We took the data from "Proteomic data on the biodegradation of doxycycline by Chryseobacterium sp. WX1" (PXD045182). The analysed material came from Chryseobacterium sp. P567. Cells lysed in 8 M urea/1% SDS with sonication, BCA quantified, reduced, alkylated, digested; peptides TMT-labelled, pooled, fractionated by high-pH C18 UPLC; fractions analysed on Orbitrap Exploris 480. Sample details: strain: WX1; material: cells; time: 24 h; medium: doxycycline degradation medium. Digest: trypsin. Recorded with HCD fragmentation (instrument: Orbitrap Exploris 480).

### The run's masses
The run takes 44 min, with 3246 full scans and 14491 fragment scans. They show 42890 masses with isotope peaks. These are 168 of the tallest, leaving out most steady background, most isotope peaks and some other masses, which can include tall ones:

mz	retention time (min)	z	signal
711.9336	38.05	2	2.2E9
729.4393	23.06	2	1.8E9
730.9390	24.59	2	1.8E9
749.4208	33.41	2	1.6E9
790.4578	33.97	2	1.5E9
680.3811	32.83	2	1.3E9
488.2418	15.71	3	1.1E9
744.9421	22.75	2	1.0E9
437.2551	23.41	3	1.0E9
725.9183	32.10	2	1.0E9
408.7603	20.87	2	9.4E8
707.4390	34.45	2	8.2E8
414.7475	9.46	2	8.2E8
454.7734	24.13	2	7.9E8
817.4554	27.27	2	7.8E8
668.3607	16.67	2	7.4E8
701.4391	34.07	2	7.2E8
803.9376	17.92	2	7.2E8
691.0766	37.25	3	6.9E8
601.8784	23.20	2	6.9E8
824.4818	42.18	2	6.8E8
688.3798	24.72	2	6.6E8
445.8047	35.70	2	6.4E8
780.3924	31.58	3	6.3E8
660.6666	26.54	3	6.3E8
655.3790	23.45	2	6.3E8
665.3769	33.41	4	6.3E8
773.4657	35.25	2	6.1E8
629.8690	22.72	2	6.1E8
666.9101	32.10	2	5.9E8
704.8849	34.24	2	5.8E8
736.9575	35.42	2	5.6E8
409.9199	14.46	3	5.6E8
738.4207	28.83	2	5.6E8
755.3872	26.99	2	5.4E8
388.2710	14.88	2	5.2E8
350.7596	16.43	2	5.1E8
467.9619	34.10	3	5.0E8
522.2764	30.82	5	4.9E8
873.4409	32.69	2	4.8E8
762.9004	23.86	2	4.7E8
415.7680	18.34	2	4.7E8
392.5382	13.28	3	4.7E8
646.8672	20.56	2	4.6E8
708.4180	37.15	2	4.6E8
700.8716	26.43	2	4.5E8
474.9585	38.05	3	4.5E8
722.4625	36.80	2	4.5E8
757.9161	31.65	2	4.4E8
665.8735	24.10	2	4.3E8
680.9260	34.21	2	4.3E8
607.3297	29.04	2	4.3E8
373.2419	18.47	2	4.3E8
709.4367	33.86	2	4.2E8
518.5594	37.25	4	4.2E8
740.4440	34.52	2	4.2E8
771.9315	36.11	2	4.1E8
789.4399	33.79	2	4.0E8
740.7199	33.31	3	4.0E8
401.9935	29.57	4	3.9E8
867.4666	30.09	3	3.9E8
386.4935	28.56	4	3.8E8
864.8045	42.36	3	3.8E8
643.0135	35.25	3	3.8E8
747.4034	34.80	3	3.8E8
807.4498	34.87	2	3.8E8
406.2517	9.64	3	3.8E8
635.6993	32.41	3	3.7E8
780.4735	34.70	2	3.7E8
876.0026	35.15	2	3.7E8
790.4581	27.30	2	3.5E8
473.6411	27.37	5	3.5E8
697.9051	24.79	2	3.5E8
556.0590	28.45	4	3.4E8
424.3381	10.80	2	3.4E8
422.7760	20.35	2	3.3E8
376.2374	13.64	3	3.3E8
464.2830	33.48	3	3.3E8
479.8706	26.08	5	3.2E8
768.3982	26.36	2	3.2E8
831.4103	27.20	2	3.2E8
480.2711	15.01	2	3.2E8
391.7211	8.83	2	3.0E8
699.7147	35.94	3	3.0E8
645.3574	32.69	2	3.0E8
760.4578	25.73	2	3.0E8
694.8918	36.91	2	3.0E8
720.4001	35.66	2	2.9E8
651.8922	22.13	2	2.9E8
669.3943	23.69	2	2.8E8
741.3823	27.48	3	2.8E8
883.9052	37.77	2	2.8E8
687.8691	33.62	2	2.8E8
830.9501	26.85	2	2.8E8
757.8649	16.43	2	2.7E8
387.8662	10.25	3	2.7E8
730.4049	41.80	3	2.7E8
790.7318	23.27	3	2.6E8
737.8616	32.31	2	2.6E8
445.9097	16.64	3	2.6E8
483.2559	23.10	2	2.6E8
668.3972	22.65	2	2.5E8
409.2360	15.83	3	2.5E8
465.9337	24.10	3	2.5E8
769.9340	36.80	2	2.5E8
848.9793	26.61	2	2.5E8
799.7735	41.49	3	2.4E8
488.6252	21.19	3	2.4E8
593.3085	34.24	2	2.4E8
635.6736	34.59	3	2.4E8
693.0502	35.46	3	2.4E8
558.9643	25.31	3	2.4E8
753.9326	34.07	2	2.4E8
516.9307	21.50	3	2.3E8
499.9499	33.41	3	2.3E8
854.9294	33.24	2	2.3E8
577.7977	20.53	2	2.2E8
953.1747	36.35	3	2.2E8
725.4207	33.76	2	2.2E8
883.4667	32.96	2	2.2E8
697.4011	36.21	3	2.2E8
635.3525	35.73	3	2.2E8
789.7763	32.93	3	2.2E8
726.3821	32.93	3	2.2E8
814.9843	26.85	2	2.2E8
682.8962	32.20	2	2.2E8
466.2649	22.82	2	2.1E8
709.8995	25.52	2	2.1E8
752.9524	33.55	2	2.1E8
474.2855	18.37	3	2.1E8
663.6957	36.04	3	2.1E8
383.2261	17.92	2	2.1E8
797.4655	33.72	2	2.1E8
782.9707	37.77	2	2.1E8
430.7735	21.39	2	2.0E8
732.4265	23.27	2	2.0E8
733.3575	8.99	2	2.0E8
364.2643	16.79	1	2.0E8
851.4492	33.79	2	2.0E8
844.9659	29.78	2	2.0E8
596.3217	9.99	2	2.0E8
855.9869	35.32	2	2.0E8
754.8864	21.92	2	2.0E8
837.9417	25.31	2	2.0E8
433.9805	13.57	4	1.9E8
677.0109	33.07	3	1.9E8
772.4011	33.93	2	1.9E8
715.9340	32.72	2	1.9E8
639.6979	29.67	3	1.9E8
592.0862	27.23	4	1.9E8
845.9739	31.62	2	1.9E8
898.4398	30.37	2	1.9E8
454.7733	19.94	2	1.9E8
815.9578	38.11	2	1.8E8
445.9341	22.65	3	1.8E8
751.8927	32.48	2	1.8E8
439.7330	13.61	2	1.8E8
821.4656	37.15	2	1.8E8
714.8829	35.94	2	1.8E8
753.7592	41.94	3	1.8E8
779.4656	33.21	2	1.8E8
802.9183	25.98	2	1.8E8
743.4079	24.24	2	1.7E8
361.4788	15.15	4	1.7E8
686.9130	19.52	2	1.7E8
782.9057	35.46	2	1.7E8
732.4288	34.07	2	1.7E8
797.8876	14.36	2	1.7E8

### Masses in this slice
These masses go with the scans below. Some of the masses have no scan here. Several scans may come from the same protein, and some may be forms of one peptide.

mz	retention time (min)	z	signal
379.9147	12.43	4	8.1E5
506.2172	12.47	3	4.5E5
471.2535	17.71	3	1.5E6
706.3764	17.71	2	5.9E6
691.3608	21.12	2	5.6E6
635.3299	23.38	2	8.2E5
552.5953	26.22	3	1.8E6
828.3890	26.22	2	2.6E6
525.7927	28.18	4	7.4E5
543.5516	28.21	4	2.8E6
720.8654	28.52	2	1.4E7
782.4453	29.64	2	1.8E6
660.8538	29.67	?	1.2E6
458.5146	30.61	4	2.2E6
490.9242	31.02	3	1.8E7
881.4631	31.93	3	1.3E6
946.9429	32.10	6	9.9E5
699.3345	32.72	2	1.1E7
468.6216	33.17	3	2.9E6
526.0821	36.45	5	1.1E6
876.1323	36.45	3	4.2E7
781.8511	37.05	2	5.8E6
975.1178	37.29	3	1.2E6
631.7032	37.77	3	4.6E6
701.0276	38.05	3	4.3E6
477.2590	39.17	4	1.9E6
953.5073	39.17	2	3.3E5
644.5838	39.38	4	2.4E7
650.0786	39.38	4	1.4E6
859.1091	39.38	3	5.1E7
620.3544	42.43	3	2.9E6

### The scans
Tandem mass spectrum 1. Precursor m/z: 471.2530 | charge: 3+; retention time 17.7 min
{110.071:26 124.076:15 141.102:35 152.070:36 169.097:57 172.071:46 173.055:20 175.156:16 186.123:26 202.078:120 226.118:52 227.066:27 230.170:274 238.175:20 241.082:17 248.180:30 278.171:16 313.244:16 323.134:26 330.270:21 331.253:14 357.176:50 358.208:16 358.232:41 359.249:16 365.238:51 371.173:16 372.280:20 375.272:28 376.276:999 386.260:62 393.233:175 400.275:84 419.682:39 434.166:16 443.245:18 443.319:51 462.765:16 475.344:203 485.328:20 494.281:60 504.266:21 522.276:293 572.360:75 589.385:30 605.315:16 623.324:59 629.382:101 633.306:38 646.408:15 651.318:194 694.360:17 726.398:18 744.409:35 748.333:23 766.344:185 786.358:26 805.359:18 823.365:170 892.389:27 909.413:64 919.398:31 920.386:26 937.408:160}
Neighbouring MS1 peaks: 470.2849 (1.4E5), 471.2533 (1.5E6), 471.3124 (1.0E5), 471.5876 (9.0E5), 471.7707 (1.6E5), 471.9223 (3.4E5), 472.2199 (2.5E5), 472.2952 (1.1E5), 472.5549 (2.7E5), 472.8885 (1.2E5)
Likeliest peptide: [+229.1629]-YEEDGNVK[+229.1629]
Estimated confidence: 99%
Source protein: Magnesium transporter CorA (EG352_08860, A0A4U8VJP2, Chryseobacterium indologenes)
Peak assignments:
ion	m/z
internal GN	172.071
internal DG	173.055
whole tag	230.170
y2++	238.175
y1-NH3+	359.249
a1+	365.238
y1+	376.276
b1+	393.233
y2+	475.344
a2+	494.281
b2-H2O+	504.266
b2+	522.276
y3-NH3+	572.360
y3+	589.385
a3+	623.324
y4-NH3+	629.382
b3-H2O+	633.306
y4+	646.408
b3+	651.318
y5-NH3+	744.409
b4-H2O+	748.333
b4+	766.344
b5-H2O+	805.359
b5+	823.365
a6+	909.413
b6-H2O+	919.398
b6-NH3+	920.386
b6+	937.408

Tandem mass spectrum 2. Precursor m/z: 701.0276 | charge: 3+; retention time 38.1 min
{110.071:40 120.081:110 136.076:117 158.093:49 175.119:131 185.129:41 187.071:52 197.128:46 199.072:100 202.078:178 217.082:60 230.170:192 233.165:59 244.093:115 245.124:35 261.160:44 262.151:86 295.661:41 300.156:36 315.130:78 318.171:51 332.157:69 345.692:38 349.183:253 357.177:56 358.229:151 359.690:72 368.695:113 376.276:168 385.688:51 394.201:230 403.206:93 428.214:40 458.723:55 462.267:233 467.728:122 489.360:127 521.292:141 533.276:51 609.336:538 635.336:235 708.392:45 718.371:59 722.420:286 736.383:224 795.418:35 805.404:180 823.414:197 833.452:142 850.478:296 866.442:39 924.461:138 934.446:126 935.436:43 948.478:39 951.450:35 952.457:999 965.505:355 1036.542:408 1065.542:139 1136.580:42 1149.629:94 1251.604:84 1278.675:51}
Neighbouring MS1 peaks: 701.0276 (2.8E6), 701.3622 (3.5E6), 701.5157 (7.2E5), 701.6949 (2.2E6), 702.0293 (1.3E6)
Likeliest peptide: [+229.1629]-QYNTSEIADQLFISSR
Estimated confidence: 99%
Source protein: Response regulator transcription factor (EU348_02975, A0A411DIT1, Chryseobacterium indologenes)
Peak assignments:
ion	m/z
imm. F	120.081
imm. Y	136.076
y1-NH3+	158.093
y1+	175.119
internal IA	185.129
internal AD	187.071
internal SE-H2O	199.072
internal SE	217.082
whole tag	230.170
internal LF-CO	233.165
internal DQ	244.093
y2-NH3+	245.124
internal LF	261.160
y2+	262.151
internal IAD	300.156
internal ADQ	315.130
y3-NH3+	332.157
y3+	349.183
internal DQL	357.177
b1+	358.229
internal IADQ	428.214
y4+	462.267
b2+	521.292
y5+	609.336
b3+	635.336
a4+	708.392
b4-H2O+	718.371
y6+	722.420
b4+	736.383
a5+	795.418
b5-H2O+	805.404
b5+	823.414
y7-NH3+	833.452
y7+	850.478
a6+	924.461
b6-H2O+	934.446
b6-NH3+	935.436
y8-NH3+	948.478
b6+	952.457
y8+	965.505
y9+	1036.542
b7+	1065.542
b8+	1136.580
y10+	1149.629
b9+	1251.604
y11+	1278.675

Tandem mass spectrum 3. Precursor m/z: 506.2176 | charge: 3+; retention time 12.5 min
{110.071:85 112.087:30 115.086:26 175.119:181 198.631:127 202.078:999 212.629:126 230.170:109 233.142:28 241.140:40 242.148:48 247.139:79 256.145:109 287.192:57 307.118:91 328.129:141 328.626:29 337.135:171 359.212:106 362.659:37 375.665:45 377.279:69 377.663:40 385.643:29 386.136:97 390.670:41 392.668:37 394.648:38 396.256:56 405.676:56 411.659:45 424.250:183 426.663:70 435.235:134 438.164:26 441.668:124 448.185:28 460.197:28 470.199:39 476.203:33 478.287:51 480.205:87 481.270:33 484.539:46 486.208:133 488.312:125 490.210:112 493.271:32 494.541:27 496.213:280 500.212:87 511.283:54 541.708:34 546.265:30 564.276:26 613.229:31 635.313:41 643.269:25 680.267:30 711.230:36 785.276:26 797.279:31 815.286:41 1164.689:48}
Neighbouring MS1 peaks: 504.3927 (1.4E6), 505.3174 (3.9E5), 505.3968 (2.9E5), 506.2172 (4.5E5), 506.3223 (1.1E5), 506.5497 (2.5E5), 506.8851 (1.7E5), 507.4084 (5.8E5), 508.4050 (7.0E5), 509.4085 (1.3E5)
Likeliest peptide: [+229.1629]-GHSMSDAEPYR with a calcium ion in place of two protons (+37.947 Da) (unlocalised)
Estimated confidence: 90%
Source protein: Pyruvate dehydrogenase E1 component subunit alpha (pdhA, A0A411DTJ5, Chryseobacterium indologenes)
Peak assignments:
ion	m/z
imm. H	110.071
imm. R-NH3	112.087
y1+	175.119
b2++	212.629
whole tag	230.170
b3-H2O++	247.139
b3++	256.145
b1+	287.192
y6-H2O++	385.643
y6-NH3++	386.136
y6++	394.648
a2+	396.256
b2+	424.250
y3+	435.235
y7++	438.164
b6++	441.668
b3-H2O+	493.271
precursor-H2O+++	500.212
b3+	511.283
b8++	541.708
y4-H2O+	546.265
y4+	564.276
y5+	635.313

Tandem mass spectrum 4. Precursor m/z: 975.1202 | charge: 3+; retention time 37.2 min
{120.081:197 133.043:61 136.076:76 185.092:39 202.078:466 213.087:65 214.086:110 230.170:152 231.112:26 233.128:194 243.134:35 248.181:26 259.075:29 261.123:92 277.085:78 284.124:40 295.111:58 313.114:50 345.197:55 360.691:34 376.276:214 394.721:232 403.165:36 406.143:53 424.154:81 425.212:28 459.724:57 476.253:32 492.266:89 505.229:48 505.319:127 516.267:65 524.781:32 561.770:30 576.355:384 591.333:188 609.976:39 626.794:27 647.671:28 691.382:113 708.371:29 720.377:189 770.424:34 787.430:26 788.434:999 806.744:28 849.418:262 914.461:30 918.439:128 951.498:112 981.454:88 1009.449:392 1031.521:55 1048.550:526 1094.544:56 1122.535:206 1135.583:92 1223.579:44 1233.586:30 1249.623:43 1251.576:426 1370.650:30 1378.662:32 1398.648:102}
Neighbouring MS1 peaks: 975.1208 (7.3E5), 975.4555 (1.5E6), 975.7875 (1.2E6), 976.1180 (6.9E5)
Likeliest peptide: [+229.1629]-DFVEEC[+57.0215]IEFM[+15.9949]ENSPYPDAEK[+229.1629]
Estimated confidence: 99%
Source protein: Pyruvate dehydrogenase E1 component subunit alpha (pdhA, A0A411DTJ5, Chryseobacterium indologenes)
Peak assignments:
ion	m/z
imm. F	120.081
imm. C(cam)	133.043
imm. Y	136.076
internal SP	185.092
internal PD	213.087
whole tag	230.170
internal PY-CO	233.128
internal IE	243.134
internal M[+15.9949]E-H2O	259.075
internal PY	261.123
internal M[+15.9949]E	277.085
internal PDA	284.124
internal FM[+15.9949]	295.111
b1+	345.197
y1+	376.276
y5++	394.721
internal EC[+57.0215]I	403.165
internal EFM[+15.9949]-H2O	406.143
internal EFM[+15.9949]	424.154
y6++	476.253
b2+	492.266
internal FVEE	505.229
y2+	505.319
y7-NH3++	516.267
y7++	524.781
y3+	576.355
b3+	591.333
y4+	691.382
b4+	720.377
y5-H2O+	770.424
y5+	788.434
b5+	849.418
y6+	951.498
a6+	981.454
b6+	1009.449
y7-NH3+	1031.521
y7+	1048.550
a7+	1094.544
b7+	1122.535
y8+	1135.583
a8+	1223.579
y9+	1249.623
b8+	1251.576
a9+	1370.650
y10+	1378.662
b9+	1398.648

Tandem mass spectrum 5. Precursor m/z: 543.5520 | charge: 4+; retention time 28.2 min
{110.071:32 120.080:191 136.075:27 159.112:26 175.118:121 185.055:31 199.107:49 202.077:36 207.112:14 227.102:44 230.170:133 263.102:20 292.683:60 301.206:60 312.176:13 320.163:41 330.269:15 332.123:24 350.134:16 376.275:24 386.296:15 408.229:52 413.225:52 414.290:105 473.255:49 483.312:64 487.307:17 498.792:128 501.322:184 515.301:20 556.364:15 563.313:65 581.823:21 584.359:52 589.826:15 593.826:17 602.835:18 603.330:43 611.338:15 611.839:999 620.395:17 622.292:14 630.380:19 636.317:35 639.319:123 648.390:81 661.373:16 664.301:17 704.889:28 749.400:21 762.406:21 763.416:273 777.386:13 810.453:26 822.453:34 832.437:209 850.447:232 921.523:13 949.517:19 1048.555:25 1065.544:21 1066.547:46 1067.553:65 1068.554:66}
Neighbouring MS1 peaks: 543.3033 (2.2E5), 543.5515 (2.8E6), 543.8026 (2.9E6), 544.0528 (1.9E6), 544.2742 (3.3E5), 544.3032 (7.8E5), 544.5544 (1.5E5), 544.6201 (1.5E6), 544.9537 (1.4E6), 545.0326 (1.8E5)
Likeliest peptide: [+229.1629]-AISFDSVPEK[+229.1629]PETHR
Estimated confidence: 99%
Source protein: Anion permease (EG352_09910, A0AAD0YW82, Chryseobacterium indologenes)
Peak assignments:
ion	m/z
imm. H	110.071
imm. F	120.080
y1+	175.118
internal PE-CO	199.107
internal PE	227.102
whole tag	230.170
internal FD	263.102
b1+	301.206
y2+	312.176
y5++	320.163
internal SFD-H2O	332.123
internal SFD	350.134
a2+	386.296
y8+++	408.229
y3+	413.225
b2+	414.290
b3-H2O+	483.312
internal EK[+229.1629]	487.307
y6++	498.792
b3+	501.322
y7++	563.313
internal PEK[+229.1629]	584.359
y8-H2O++	602.835
y8-NH3++	603.330
y8++	611.839
a4+	620.395
y5-NH3+	622.292
b4-H2O+	630.380
y5+	639.319
b4+	648.390
y9++	661.373
y10++	704.889
y11++	762.406
b5+	763.416
internal PEK[+229.1629]PE	810.453
a6+	822.453
b6-H2O+	832.437
b6+	850.447
a7+	921.523
b7+	949.517

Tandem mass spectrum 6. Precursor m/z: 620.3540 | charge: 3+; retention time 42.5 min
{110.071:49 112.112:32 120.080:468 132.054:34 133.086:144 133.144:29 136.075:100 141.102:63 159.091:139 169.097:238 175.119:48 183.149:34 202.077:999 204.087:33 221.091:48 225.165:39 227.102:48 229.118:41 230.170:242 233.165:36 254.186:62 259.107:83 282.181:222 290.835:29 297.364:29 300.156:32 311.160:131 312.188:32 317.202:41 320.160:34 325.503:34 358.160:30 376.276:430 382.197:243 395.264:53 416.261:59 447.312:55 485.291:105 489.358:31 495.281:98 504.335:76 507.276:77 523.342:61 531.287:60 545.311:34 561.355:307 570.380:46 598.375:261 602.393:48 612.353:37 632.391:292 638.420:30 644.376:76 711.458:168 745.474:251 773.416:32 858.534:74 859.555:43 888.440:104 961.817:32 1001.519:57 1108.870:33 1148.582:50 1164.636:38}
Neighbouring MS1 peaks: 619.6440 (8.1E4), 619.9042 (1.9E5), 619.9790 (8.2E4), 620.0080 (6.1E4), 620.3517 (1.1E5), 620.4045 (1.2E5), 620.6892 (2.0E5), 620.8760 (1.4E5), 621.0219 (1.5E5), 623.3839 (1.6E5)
Likeliest peptide: [+229.1629]-SPAIIFIDEIDAIGR
Estimated confidence: 99%
Source protein: ATP-dependent zinc metalloprotease FtsH (hflB, A0A411DRB5, Chryseobacterium indologenes)
Peak assignments:
ion	m/z
imm. F	120.080
y1+	175.119
whole tag	230.170
internal PAI	282.181
internal IDA	300.156
b1+	317.202
internal IDE	358.160
internal PAII	395.264
y4+	416.261
b3+	485.291
y5+	531.287
a4+	570.380
b4+	598.375
y6+	644.376
b5+	711.458
y7+	773.416
b6+	858.534
y8+	888.440
y9+	1001.519
y10+	1148.582

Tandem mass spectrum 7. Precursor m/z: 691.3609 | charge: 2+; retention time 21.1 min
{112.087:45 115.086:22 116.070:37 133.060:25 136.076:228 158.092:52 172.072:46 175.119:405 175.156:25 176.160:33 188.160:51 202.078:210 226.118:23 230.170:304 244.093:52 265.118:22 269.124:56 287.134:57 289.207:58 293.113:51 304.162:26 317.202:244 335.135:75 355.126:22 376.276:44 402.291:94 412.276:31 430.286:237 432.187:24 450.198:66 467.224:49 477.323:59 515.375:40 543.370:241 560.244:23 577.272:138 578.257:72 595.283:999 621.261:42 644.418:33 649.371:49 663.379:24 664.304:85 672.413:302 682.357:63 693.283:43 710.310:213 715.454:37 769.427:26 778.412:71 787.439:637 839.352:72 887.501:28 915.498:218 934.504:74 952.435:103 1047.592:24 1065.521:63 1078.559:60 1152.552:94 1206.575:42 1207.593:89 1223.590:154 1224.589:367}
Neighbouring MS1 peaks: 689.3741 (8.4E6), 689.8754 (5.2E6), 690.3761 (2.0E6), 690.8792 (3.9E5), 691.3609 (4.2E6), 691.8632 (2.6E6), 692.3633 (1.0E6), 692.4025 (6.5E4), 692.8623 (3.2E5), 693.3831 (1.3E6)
Likeliest peptide: [+229.1629]-SIIEN[+0.9840]QYER
Estimated confidence: 99%
Source protein: ATP-dependent zinc metalloprotease FtsH (hflB, A0A411DRB5, Chryseobacterium indologenes)
Peak assignments:
ion	m/z
imm. R-NH3	112.087
imm. Y	136.076
y1-NH3+	158.092
y1+	175.119
whole tag	230.170
internal N[+0.9840]Q	244.093
internal YE-CO	265.118
y2-NH3+	287.134
a1+	289.207
internal YE	293.113
y2+	304.162
b1+	317.202
a2+	402.291
b2-H2O+	412.276
b2+	430.286
y3-NH3+	450.198
y3+	467.224
a3+	515.375
b3+	543.370
y4-H2O+	577.272
y4-NH3+	578.257
y4+	595.283
a4+	644.418
b4+	672.413
precursor-H2O++	682.357
y5-NH3+	693.283
y5+	710.310
b5-H2O+	769.427
b5+	787.439
y6+	839.352
a6+	887.501
b6+	915.498
y7+	952.435
y8+	1065.521
b7+	1078.559
b8+	1207.593

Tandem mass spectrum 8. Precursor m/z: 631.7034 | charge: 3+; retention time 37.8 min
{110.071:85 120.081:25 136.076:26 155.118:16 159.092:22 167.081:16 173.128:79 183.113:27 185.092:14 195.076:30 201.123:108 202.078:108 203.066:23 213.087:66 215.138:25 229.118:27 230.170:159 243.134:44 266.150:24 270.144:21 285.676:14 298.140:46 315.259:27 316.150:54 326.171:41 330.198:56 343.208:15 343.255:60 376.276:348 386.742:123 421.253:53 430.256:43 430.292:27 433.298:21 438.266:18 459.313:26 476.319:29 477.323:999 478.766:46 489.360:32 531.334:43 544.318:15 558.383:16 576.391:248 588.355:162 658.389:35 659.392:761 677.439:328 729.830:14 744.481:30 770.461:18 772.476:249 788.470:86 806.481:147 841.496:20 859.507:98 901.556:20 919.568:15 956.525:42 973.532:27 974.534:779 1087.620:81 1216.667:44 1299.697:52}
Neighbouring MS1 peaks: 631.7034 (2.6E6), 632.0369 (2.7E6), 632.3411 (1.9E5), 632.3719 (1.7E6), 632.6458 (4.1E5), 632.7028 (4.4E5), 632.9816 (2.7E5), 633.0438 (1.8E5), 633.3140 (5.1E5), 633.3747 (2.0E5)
Likeliest peptide: [+229.1629]-ISTGALSDLETVTK[+229.1629]
Estimated confidence: 99%
Source protein: ATP-dependent zinc metalloprotease FtsH (hflB, A0A411DRB5, Chryseobacterium indologenes)
Peak assignments:
ion	m/z
internal LS-CO	173.128
internal LS-H2O	183.113
internal LS	201.123
internal SD	203.066
internal LE-CO	215.138
internal DL	229.118
whole tag	230.170
internal LE	243.134
internal LSD-H2O	298.140
a1+	315.259
internal LSD	316.150
b1+	343.255
y1+	376.276
y2-H2O+	459.313
y2+	477.323
b3+	531.334
y3-H2O+	558.383
y3+	576.391
b4+	588.355
b5+	659.392
y4+	677.439
a6+	744.481
b6+	772.476
y5-H2O+	788.470
y5+	806.481
b7-H2O+	841.496
b7+	859.507
y6-H2O+	901.556
y6+	919.568
b8-H2O+	956.525
b8+	974.534
b9+	1087.620
b10+	1216.667
b11-H2O+	1299.697

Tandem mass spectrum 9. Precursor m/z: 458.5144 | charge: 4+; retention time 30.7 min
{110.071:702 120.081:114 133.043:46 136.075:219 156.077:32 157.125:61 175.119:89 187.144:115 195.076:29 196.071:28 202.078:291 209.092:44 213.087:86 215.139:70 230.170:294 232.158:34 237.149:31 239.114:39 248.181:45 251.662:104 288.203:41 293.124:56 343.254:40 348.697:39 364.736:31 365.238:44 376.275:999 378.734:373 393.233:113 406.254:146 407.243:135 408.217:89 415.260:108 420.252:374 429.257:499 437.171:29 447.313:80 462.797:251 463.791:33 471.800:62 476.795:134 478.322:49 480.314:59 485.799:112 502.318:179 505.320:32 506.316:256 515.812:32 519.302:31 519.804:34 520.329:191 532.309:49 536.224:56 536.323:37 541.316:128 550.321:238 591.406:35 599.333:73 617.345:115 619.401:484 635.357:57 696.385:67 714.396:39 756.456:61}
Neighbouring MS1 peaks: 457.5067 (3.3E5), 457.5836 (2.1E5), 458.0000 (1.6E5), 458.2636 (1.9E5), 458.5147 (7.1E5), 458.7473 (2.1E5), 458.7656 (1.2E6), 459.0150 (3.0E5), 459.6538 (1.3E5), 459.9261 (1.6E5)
Likeliest peptide: [+229.1629]-YILHTIEPDGSK[+229.1629]
Estimated confidence: 99%
Source protein: Peptidyl-prolyl cis-trans isomerase (EU348_13940, A0A411DPC2, Chryseobacterium indologenes)
Peak assignments:
ion	m/z
imm. H	110.071
imm. Y	136.075
internal TI-CO	187.144
internal PD	213.087
internal TI	215.139
whole tag	230.170
y2++	232.158
internal HT	239.114
y3-H2O++	251.662
a1+	365.238
y1+	376.275
b4++	378.734
b1+	393.233
b5-H2O++	420.252
b5++	429.257
b6-H2O++	476.795
a2+	478.322
b6++	485.799
y3-H2O+	502.318
b2+	506.316
y3+	520.329
b7-H2O++	541.316
b7++	550.321
a3+	591.406
y4-H2O+	617.345
b3+	619.401
y4+	635.357
y5-H2O+	714.396
b4+	756.456

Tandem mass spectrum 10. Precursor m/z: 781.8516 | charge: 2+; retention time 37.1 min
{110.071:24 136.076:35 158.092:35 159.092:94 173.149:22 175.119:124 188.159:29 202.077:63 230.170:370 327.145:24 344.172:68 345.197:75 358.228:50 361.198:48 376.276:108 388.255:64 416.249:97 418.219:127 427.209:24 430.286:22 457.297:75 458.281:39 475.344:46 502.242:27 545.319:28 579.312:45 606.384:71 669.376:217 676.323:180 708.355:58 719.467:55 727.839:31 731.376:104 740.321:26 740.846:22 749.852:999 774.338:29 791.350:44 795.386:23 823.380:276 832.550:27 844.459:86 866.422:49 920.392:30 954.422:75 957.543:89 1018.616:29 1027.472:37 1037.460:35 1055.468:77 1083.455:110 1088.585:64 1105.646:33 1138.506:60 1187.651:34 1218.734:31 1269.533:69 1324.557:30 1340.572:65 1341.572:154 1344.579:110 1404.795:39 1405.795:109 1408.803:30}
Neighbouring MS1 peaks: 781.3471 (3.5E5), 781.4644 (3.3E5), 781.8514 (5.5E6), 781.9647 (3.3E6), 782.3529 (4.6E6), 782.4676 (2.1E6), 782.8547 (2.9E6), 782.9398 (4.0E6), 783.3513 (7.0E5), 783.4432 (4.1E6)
Likeliest peptide: [+229.1629]-WYEDMTM[+15.9949]WR
Estimated confidence: 99%
Source protein: Pyruvate dehydrogenase E1 component subunit alpha (pdhA, A0A411DTJ5, Chryseobacterium indologenes)
Peak assignments:
ion	m/z
imm. Y	136.076
y1-NH3+	158.092
imm. W	159.092
y1+	175.119
whole tag	230.170
y2-NH3+	344.172
y2+	361.198
a1+	388.255
b1+	416.249
b2+	579.312
y5-CH4SO+	676.323
b3+	708.355
y5+	740.321
precursor-CH4SO++	749.852
y6-CH4SO+	791.350
a4+	795.386
b4+	823.380
y7-CH4SO+	920.392
b5+	954.422
a6+	1027.472
b6-H2O+	1037.460
b6+	1055.468
y8-CH4SO+	1083.455
b7-CH4SO+	1138.506

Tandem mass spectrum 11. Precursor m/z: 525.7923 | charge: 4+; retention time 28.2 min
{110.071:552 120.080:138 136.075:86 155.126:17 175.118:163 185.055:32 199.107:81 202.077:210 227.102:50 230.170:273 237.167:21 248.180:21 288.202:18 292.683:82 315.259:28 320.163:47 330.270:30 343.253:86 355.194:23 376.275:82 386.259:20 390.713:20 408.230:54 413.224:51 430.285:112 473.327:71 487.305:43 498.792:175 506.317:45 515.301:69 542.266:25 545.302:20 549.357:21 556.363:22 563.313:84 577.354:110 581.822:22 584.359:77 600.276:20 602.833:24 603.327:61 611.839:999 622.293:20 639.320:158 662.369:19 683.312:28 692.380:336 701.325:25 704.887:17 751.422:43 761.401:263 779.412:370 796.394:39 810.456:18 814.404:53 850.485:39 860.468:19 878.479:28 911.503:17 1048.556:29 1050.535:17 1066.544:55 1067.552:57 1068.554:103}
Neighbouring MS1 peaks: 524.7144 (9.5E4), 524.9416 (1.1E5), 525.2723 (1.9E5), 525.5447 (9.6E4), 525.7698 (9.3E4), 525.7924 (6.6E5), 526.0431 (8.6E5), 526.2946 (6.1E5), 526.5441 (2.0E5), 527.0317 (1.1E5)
Against scan 5, the neutral mass is about 71.04 Da lighter. The peaks in common include scan 5's y3+, y5+, y5++, y6++, y7++, y8++, y8+++ and y10++. Moved by the same mass: scan 5's b2+ to 343.253 (b1+ here), b3+ to 430.285 (b2+ here), b4+ to 577.354 (b3+ here), b5+ to 692.380 (b4+ here), b6+ to 779.412 (b5+ here).
Likeliest peptide: [+229.1629]-ISFDSVPEK[+229.1629]PETHR
Estimated confidence: 99%
Source protein: Anion permease (EG352_09910, A0AAD0YW82, Chryseobacterium indologenes)
Peak assignments:
ion	m/z
imm. H	110.071
imm. F	120.080
y1+	175.118
internal PE-CO	199.107
internal PE	227.102
whole tag	230.170
a1+	315.259
y5++	320.163
b1+	343.253
y8+++	408.230
y3+	413.224
b2+	430.285
internal EK[+229.1629]	487.305
y6++	498.792
y4+	542.266
a3+	549.357
y7++	563.313
b3+	577.354
internal PEK[+229.1629]	584.359
y8-H2O++	602.833
y8-NH3++	603.327
y8++	611.839
y5-NH3+	622.293
y5+	639.320
b4+	692.380
y10++	704.887
a5+	751.422
b5-H2O+	761.401
b5+	779.412
internal PEK[+229.1629]PE	810.456
a6+	850.485
b6-H2O+	860.468
b6+	878.479
internal PEK[+229.1629]PET	911.503

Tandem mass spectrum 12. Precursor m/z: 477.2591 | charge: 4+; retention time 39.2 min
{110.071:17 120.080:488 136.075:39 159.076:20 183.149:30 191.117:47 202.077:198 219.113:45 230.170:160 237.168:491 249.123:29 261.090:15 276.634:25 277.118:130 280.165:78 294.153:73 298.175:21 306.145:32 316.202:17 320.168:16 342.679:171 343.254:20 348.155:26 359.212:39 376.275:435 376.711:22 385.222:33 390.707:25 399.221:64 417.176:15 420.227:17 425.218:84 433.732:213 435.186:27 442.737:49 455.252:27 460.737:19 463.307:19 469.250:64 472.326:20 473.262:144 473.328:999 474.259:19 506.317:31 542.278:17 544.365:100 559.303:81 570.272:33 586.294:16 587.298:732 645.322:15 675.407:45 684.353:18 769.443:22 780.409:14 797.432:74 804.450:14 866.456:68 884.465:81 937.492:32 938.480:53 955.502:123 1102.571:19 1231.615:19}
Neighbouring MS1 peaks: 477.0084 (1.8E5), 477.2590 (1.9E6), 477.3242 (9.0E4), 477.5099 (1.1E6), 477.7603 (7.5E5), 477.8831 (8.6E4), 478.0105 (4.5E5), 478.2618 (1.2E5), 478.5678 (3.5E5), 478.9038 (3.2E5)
Likeliest peptide: [+229.1629]-ENNPLSAFEMAPK[+229.1629]
Estimated confidence: 99%
Source protein: ATP-dependent zinc metalloprotease FtsH (hflB, A0A411DRB5, Chryseobacterium indologenes)
Peak assignments:
ion	m/z
imm. F	120.080
internal SA	159.076
internal AF-CO	191.117
internal AF	219.113
whole tag	230.170
y2++	237.168
internal FE-CO	249.123
internal EM	261.090
internal FE	277.118
internal PLS-H2O	280.165
internal PLS	298.175
internal SAF	306.145
internal AFE	348.155
b1+	359.212
y1+	376.275
internal SAFE	435.186
y2+	473.328
y3+	544.365
a3+	559.303
b3-NH3+	570.272
b3+	587.298
internal PLSAFE	645.322
y4+	675.407
b4+	684.353
a5+	769.443
b5-NH3+	780.409
b5+	797.432
y5+	804.450
b6-H2O+	866.456
b6+	884.465
b7-H2O+	937.492
b7-NH3+	938.480
b7+	955.502
b8+	1102.571
b9+	1231.615

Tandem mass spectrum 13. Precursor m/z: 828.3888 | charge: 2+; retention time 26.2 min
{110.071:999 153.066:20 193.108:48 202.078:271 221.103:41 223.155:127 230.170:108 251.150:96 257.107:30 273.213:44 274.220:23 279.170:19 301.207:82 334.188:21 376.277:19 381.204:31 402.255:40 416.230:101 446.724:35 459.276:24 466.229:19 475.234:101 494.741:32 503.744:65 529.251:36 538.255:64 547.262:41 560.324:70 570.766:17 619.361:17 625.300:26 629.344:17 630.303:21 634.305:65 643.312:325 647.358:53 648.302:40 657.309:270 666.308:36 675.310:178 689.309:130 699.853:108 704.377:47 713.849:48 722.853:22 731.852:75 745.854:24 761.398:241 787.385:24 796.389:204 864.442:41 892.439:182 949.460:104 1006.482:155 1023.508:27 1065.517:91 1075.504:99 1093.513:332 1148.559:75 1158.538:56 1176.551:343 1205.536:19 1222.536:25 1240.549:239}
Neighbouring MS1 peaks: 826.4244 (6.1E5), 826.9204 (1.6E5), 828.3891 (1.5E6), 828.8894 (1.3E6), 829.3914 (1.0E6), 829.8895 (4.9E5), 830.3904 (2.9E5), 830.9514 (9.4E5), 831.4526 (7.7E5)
Likeliest peptide: [+229.1629]-ATGTSGGMGGSM[+15.9949]HIF
Estimated confidence: 99%
Source protein: Pyruvate dehydrogenase E1 component subunit alpha (pdhA, A0A411DTJ5, Chryseobacterium indologenes)
Peak assignments:
ion	m/z
imm. H	110.071
internal HI-CO	223.155
whole tag	230.170
internal HI	251.150
a1+	273.213
y2+	279.170
b1+	301.207
b2+	402.255
y3+	416.230
b3+	459.276
b4+	560.324
a5+	619.361
b5-H2O+	629.344
b5+	647.358
b13++	689.309
b6+	704.377
b14++	745.854
b7+	761.398
precursor-CH4SO++	796.389
a8+	864.442
b8+	892.439
b9+	949.460
b10+	1006.482
a11+	1065.517
b11-H2O+	1075.504
b11+	1093.513
b12-CH4SO+	1176.551
b12-H2O+	1222.536
b12+	1240.549

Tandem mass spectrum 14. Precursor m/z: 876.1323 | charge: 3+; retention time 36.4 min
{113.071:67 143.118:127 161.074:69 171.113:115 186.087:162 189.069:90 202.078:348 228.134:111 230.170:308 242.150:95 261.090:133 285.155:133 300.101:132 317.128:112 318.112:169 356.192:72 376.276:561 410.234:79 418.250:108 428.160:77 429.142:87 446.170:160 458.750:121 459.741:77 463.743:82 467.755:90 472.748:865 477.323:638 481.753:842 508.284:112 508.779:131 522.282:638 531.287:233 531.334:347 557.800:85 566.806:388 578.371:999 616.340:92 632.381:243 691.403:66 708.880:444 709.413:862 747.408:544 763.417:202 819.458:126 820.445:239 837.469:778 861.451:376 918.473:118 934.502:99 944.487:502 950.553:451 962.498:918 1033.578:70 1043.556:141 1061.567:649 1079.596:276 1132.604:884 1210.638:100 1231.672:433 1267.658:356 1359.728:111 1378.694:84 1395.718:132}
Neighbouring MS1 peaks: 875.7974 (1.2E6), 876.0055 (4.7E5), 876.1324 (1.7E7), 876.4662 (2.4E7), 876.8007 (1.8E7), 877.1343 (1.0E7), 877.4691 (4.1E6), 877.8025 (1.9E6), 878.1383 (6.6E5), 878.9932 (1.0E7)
Likeliest peptide: [+229.1629]-STITDNTVAVQGMEIQMTTK[+229.1629]
Estimated confidence: 99%
Source protein: DUF4292 domain-containing protein (EU348_05575, A0A411DJZ7, Chryseobacterium indologenes)
Peak assignments:
ion	m/z
internal VA-CO	143.118
internal GM-CO	161.074
internal VA	171.113
internal QG	186.087
internal GM	189.069
internal VQ	228.134
whole tag	230.170
internal IQ	242.150
internal ME	261.090
internal VQG	285.155
internal GME-H2O	300.101
internal QGM	317.128
internal GME	318.112
internal AVQG	356.192
y1+	376.276
y5-H2O++	410.234
b2+	418.250
internal QGME	446.170
y2+	477.323
b3+	531.334
y3+	578.371
b4+	632.381
y4-H2O+	691.403
y4+	709.413
b5+	747.408
y5-H2O+	819.458
y5-NH3+	820.445
y5+	837.469
b6+	861.451
a7+	934.502
b7-H2O+	944.487
y6+	950.553
b7+	962.498
a8+	1033.578
b8-H2O+	1043.556
b8+	1061.567
y7+	1079.596
b9+	1132.604
y8+	1210.638
b10+	1231.672
y9+	1267.658
b11+	1359.728
y10-NH3+	1378.694
y10+	1395.718

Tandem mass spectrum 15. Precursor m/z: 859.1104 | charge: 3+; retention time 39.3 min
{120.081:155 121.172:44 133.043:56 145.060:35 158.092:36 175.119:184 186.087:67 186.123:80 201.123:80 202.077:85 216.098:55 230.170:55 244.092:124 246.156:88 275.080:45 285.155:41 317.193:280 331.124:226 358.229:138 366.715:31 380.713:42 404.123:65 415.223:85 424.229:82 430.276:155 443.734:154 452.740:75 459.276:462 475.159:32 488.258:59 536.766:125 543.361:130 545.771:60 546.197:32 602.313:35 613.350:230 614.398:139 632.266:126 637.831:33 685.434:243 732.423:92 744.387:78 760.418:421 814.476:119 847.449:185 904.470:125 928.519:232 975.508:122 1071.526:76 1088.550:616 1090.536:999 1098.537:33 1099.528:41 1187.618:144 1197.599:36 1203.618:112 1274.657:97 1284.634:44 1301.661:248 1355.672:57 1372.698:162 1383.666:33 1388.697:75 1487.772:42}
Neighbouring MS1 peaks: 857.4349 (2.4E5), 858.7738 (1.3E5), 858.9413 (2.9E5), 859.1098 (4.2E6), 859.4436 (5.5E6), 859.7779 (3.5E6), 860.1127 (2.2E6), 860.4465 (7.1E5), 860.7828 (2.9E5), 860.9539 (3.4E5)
Likeliest peptide: [+229.1629]-QTPGFSGADIANVC[+57.0215]NEAALIAAR
Estimated confidence: 99%
Source protein: ATP-dependent zinc metalloprotease FtsH (hflB, A0A411DRB5, Chryseobacterium indologenes)
Peak assignments:
ion	m/z
imm. F	120.081
imm. C(cam)	133.043
internal SG	145.060
y1-NH3+	158.092
y1+	175.119
internal AN	186.087
internal SGA	216.098
whole tag	230.170
internal NE	244.092
y2+	246.156
internal C[+57.0215]N	275.080
internal ANV	285.155
y3+	317.193
internal SGAD	331.124
b1+	358.229
internal C[+57.0215]NE	404.123
y4+	430.276
b2+	459.276
internal C[+57.0215]NEA	475.159
y5+	543.361
b4+	613.350
y6+	614.398
y7+	685.434
a5+	732.423
b5+	760.418
y8+	814.476
b6+	847.449
b7+	904.470
y9+	928.519
b8+	975.508
y10-NH3+	1071.526
y10+	1088.550
b9+	1090.536
y11+	1187.618
b10+	1203.618
b11+	1274.657
y12-NH3+	1284.634
y12+	1301.661
y13-NH3+	1355.672
y13+	1372.698
b12+	1388.697
b13+	1487.772

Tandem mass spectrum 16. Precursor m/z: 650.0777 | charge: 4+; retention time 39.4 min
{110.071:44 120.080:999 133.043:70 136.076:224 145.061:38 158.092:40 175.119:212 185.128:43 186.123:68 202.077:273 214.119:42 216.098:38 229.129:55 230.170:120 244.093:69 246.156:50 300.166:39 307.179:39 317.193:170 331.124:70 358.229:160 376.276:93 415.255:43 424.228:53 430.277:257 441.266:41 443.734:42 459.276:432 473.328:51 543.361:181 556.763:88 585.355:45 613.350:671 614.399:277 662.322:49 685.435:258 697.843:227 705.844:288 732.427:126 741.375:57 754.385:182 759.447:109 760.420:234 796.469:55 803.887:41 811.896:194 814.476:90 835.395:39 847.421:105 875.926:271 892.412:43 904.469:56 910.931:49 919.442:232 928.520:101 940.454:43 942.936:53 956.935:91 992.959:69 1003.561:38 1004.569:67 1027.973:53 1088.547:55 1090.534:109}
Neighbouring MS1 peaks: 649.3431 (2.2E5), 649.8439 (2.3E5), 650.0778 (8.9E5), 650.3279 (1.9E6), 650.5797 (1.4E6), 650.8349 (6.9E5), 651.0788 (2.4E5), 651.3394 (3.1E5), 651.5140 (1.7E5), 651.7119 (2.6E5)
Likeliest peptide: no reliable match

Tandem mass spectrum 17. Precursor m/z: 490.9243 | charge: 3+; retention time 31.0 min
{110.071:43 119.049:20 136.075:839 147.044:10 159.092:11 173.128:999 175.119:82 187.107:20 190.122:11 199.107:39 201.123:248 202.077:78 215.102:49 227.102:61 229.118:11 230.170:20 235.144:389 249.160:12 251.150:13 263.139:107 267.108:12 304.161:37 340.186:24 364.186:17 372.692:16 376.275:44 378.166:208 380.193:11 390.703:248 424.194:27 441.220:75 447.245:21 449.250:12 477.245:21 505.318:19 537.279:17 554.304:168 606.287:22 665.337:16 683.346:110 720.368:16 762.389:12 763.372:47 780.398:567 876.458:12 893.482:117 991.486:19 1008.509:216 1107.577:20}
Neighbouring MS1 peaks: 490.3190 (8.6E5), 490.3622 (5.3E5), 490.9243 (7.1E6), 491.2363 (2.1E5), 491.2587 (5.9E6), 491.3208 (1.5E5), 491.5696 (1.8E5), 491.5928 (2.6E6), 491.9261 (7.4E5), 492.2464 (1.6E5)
Likeliest peptide: SIYVDLPELHER
Estimated confidence: 99%
Source protein: ATP-dependent zinc metalloprotease FtsH (hflB, A0A411DRB5, Chryseobacterium indologenes)
Peak assignments:
ion	m/z
imm. H	110.071
imm. Y	136.075
a2+	173.128
y1+	175.119
internal VD-CO	187.107
internal PE-CO	199.107
b2+	201.123
internal VD	215.102
internal PE	227.102
internal DL	229.118
internal YV-CO	235.144
internal LH	251.150
internal YV	263.139
internal HE	267.108
y2+	304.161
internal LPE	340.186
b3+	364.186
internal YVD	378.166
internal ELH	380.193
y6++	390.703
y3-NH3+	424.194
y3+	441.220
y7++	447.245
internal PELH	477.245
y4-NH3+	537.279
y4+	554.304
internal PELHE	606.287
y5-H2O+	665.337
y5+	683.346
y6-H2O+	762.389
y6-NH3+	763.372
y6+	780.398
y7-NH3+	876.458
y7+	893.482
y8-NH3+	991.486
y8+	1008.509
y9+	1107.577

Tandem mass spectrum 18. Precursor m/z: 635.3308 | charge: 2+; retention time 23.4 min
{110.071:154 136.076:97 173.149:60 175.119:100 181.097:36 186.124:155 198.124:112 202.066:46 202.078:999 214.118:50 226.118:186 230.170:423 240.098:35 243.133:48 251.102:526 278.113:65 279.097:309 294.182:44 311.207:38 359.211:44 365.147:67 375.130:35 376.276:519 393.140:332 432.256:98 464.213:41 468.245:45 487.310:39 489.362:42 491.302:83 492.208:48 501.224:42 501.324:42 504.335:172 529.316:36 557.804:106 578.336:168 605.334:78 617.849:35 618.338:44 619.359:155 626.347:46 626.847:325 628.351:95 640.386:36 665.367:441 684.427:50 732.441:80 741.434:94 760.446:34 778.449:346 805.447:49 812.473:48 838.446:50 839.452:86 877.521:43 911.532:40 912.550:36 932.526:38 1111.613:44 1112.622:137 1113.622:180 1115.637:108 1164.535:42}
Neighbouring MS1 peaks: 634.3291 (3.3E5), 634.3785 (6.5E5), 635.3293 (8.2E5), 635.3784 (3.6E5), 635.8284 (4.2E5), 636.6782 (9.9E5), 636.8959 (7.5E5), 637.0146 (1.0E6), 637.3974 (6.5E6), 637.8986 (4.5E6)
Likeliest peptide: DYNVLSSDK[+229.1629]
Estimated confidence: 99%
Source protein: DUF4292 domain-containing protein (EU348_05575, A0A411DJZ7, Chryseobacterium indologenes)
Peak assignments:
ion	m/z
imm. Y	136.076
whole tag	230.170
a2+	251.102
b2+	279.097
a3+	365.147
b3-H2O+	375.130
y1+	376.276
b3+	393.140
a4+	464.213
y2+	491.302
b4+	492.208
y3+	578.336
y4+	665.367
y5-H2O+	760.446
y5+	778.449
y6+	877.521

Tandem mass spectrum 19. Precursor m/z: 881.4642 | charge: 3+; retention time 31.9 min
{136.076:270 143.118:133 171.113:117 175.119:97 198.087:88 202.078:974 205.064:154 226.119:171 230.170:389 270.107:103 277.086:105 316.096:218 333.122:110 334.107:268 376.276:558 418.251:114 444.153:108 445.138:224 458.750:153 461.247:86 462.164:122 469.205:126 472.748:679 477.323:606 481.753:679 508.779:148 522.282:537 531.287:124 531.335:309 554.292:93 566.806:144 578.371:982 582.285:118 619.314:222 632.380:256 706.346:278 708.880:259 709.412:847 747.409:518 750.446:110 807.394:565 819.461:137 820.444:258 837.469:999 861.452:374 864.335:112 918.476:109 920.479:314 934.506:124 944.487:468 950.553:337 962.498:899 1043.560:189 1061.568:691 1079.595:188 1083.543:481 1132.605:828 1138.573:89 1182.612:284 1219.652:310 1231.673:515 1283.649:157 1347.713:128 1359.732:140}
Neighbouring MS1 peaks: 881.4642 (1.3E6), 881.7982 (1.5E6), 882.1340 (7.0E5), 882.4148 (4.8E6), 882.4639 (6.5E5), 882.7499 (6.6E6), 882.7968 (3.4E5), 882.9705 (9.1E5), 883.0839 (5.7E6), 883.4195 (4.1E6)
Compared with scan 14, the neutral mass is about 16.00 Da heavier. Recurring here: scan 14's b11+, y1+, y2+, y3+, y4+, y5+, y6+ and y7+. Shifted by that mass: that scan's y9+ to 1283.649.
Likeliest peptide: [+229.1629]-STITDNTVAVQGM[+15.9949]EIQMTTK[+229.1629]
Estimated confidence: 99%
Source protein: DUF4292 domain-containing protein (EU348_05575, A0A411DJZ7, Chryseobacterium indologenes)
Peak assignments:
ion	m/z
internal VA-CO	143.118
internal VA	171.113
internal GM[+15.9949]	205.064
whole tag	230.170
internal M[+15.9949]E	277.086
internal GM[+15.9949]E-H2O	316.096
internal QGM[+15.9949]	333.122
internal GM[+15.9949]E	334.107
y1+	376.276
b2+	418.251
internal QGM[+15.9949]E	462.164
y2+	477.323
b3+	531.335
y3+	578.371
b4+	632.380
y4+	709.412
b5+	747.409
y5-H2O+	819.461
y5-NH3+	820.444
y5+	837.469
b6+	861.452
a7+	934.506
b7-H2O+	944.487
y6+	950.553
b7+	962.498
b8-H2O+	1043.560
b8+	1061.568
y7+	1079.595
b9+	1132.605
y9-CH4SO+	1219.652
b10+	1231.673
y9+	1283.649
y10-CH4SO+	1347.713
b11+	1359.732

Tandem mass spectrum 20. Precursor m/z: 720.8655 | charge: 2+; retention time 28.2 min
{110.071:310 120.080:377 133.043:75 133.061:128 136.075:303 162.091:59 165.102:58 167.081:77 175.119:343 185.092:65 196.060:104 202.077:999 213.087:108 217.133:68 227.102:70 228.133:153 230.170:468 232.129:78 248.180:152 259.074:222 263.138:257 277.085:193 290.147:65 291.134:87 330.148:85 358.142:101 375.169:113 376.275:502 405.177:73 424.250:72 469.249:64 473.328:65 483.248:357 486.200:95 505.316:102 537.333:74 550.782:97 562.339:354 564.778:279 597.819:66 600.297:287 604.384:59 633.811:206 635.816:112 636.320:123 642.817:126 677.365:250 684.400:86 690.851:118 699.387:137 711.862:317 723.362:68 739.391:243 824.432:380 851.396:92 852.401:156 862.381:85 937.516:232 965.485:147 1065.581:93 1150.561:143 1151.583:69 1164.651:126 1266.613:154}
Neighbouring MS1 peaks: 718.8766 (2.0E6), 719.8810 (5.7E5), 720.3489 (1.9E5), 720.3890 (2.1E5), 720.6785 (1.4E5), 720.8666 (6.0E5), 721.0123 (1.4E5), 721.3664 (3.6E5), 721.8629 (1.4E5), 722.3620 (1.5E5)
Likeliest peptide: EM[+15.9949]VQLFDGEK[+229.1629]
Estimated confidence: 99%
Source protein: DUF4292 domain-containing protein (EU348_05575, A0A411DJZ7, Chryseobacterium indologenes)
Peak assignments:
ion	m/z
imm. F	120.080
b2-CH4SO+	213.087
whole tag	230.170
b2-H2O+	259.074
b2+	277.085
b3-H2O+	358.142
internal M[+15.9949]VQ	375.169
y1+	376.275
b4-H2O+	486.200
y2+	505.316
y3+	562.339
y4+	677.365
precursor-H2O++	711.862
y5+	824.432
y6+	937.516
y7+	1065.581
y8+	1164.651

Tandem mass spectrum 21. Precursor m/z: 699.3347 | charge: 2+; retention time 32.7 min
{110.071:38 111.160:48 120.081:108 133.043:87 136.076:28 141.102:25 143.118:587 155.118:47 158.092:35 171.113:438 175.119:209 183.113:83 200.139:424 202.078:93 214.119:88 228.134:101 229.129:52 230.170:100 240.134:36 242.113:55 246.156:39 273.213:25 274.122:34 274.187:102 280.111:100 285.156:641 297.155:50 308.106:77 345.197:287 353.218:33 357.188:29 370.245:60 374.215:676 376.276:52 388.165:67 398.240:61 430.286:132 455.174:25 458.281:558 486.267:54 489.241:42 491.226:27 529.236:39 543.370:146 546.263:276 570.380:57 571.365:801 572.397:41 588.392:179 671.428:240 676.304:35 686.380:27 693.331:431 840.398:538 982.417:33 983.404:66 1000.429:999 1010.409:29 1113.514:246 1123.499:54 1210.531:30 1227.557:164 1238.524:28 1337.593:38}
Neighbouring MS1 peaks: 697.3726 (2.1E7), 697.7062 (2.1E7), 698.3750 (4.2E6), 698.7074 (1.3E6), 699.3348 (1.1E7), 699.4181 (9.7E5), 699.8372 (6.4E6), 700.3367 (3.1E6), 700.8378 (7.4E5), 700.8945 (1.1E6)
Likeliest peptide: AVNIC[+57.0215]FFGDGAAR
Estimated confidence: 99%
Source protein: Pyruvate dehydrogenase E1 component subunit alpha (pdhA, A0A411DTJ5, Chryseobacterium indologenes)
Peak assignments:
ion	m/z
imm. F	120.081
imm. C(cam)	133.043
a2+	143.118
y1-NH3+	158.092
b2+	171.113
y1+	175.119
internal NI-CO	200.139
internal VN	214.119
internal NI	228.134
y2-NH3+	229.129
y2+	246.156
internal IC[+57.0215]	274.122
internal C[+57.0215]F-CO	280.111
b3+	285.156
internal C[+57.0215]F	308.106
y4-NH3+	357.188
a4+	370.245
y4+	374.215
internal NIC[+57.0215]	388.165
b4+	398.240
internal C[+57.0215]FF	455.174
y5+	489.241
y6-NH3+	529.236
y6+	546.263
y7-NH3+	676.304
y7+	693.331
y8+	840.398
y9-H2O+	982.417
y9-NH3+	983.404
y9+	1000.429
y10+	1113.514
y11-NH3+	1210.531
y11+	1227.557

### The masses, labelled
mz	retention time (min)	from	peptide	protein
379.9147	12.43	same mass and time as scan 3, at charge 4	[+229.1629]-GHSMSDAEPYR, carrying a calcium ion in place of two protons (+37.947 Da) at an undetermined site	pdhA
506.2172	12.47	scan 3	[+229.1629]-GHSMSDAEPYR with a calcium ion in place of two protons (+37.947 Da); the site is not settled	pdhA
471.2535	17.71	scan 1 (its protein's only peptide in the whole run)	[+229.1629]-YEEDGNVK[+229.1629]	Magnesium transporter CorA (A0A4U8VJP2) (rests on one peptide)
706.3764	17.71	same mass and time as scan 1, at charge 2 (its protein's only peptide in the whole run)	[+229.1629]-YEEDGNVK[+229.1629]	Magnesium transporter CorA (A0A4U8VJP2) (rests on one peptide)
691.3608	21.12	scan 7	[+229.1629]-SIIEN[+0.9840]QYER	hflB
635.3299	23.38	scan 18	DYNVLSSDK[+229.1629]	DUF4292 domain-containing protein (A0A411DJZ7)
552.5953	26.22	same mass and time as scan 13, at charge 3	[+229.1629]-ATGTSGGMGGSM[+15.9949]HIF	pdhA
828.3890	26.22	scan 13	[+229.1629]-ATGTSGGMGGSM[+15.9949]HIF	pdhA
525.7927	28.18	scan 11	[+229.1629]-ISFDSVPEK[+229.1629]PETHR	Anion permease (A0AAD0YW82)
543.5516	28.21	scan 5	[+229.1629]-AISFDSVPEK[+229.1629]PETHR	Anion permease (A0AAD0YW82)
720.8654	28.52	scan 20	EM[+15.9949]VQLFDGEK[+229.1629]	DUF4292 domain-containing protein (A0A411DJZ7)
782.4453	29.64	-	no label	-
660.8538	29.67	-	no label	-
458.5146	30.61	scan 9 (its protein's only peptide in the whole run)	[+229.1629]-YILHTIEPDGSK[+229.1629]	Peptidyl-prolyl cis-trans isomerase (A0A411DPC2) (rests on one peptide)
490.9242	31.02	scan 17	SIYVDLPELHER	hflB
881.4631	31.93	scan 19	[+229.1629]-STITDNTVAVQGM[+15.9949]EIQMTTK[+229.1629]	DUF4292 domain-containing protein (A0A411DJZ7)
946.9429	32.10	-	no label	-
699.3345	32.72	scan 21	AVNIC[+57.0215]FFGDGAAR	pdhA
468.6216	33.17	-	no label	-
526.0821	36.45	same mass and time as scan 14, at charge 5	[+229.1629]-STITDNTVAVQGMEIQMTTK[+229.1629]	DUF4292 domain-containing protein (A0A411DJZ7)
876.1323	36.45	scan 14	[+229.1629]-STITDNTVAVQGMEIQMTTK[+229.1629]	DUF4292 domain-containing protein (A0A411DJZ7)
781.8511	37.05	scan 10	[+229.1629]-WYEDMTM[+15.9949]WR	pdhA
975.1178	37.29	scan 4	[+229.1629]-DFVEEC[+57.0215]IEFM[+15.9949]ENSPYPDAEK[+229.1629]	pdhA
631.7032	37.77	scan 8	[+229.1629]-ISTGALSDLETVTK[+229.1629]	hflB
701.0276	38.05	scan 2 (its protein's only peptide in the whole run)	[+229.1629]-QYNTSEIADQLFISSR	Response regulator transcription factor (A0A411DIT1) (rests on one peptide)
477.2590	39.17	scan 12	[+229.1629]-ENNPLSAFEMAPK[+229.1629]	hflB
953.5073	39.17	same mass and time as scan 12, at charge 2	[+229.1629]-ENNPLSAFEMAPK[+229.1629]	hflB
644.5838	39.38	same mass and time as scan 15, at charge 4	[+229.1629]-QTPGFSGADIANVC[+57.0215]NEAALIAAR	hflB
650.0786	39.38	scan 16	no label	-
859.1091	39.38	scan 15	[+229.1629]-QTPGFSGADIANVC[+57.0215]NEAALIAAR	hflB
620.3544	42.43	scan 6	[+229.1629]-SPAIIFIDEIDAIGR	hflB

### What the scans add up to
- Scans 3, 4, 10, 13 and 21: 5 peptides of Pyruvate dehydrogenase E1 component subunit alpha (pdhA, A0A411DTJ5, Chryseobacterium indologenes). These scans cover residues 12-20, 91-105, 139-151, 244-254 and 295-314 of its 333 residues.
- Scans 5 and 11: 2 peptides of Anion permease (EG352_09910, A0AAD0YW82, Chryseobacterium indologenes). These scans cover residues 162-176 of its 476 residues.
- Scans 6, 7, 8, 12, 15 and 17: 6 peptides of ATP-dependent zinc metalloprotease FtsH (hflB, A0A411DRB5, Chryseobacterium indologenes). These scans cover residues 79-91, 280-294, 353-364, 389-411, 519-532 and 581-589 of its 673 residues.
- Scans 14, 18, 19 and 20: 3 peptides of DUF4292 domain-containing protein (EU348_05575, A0A411DJZ7, Chryseobacterium indologenes). These scans cover residues 61-80, 96-105 and 153-161 of its 228 residues.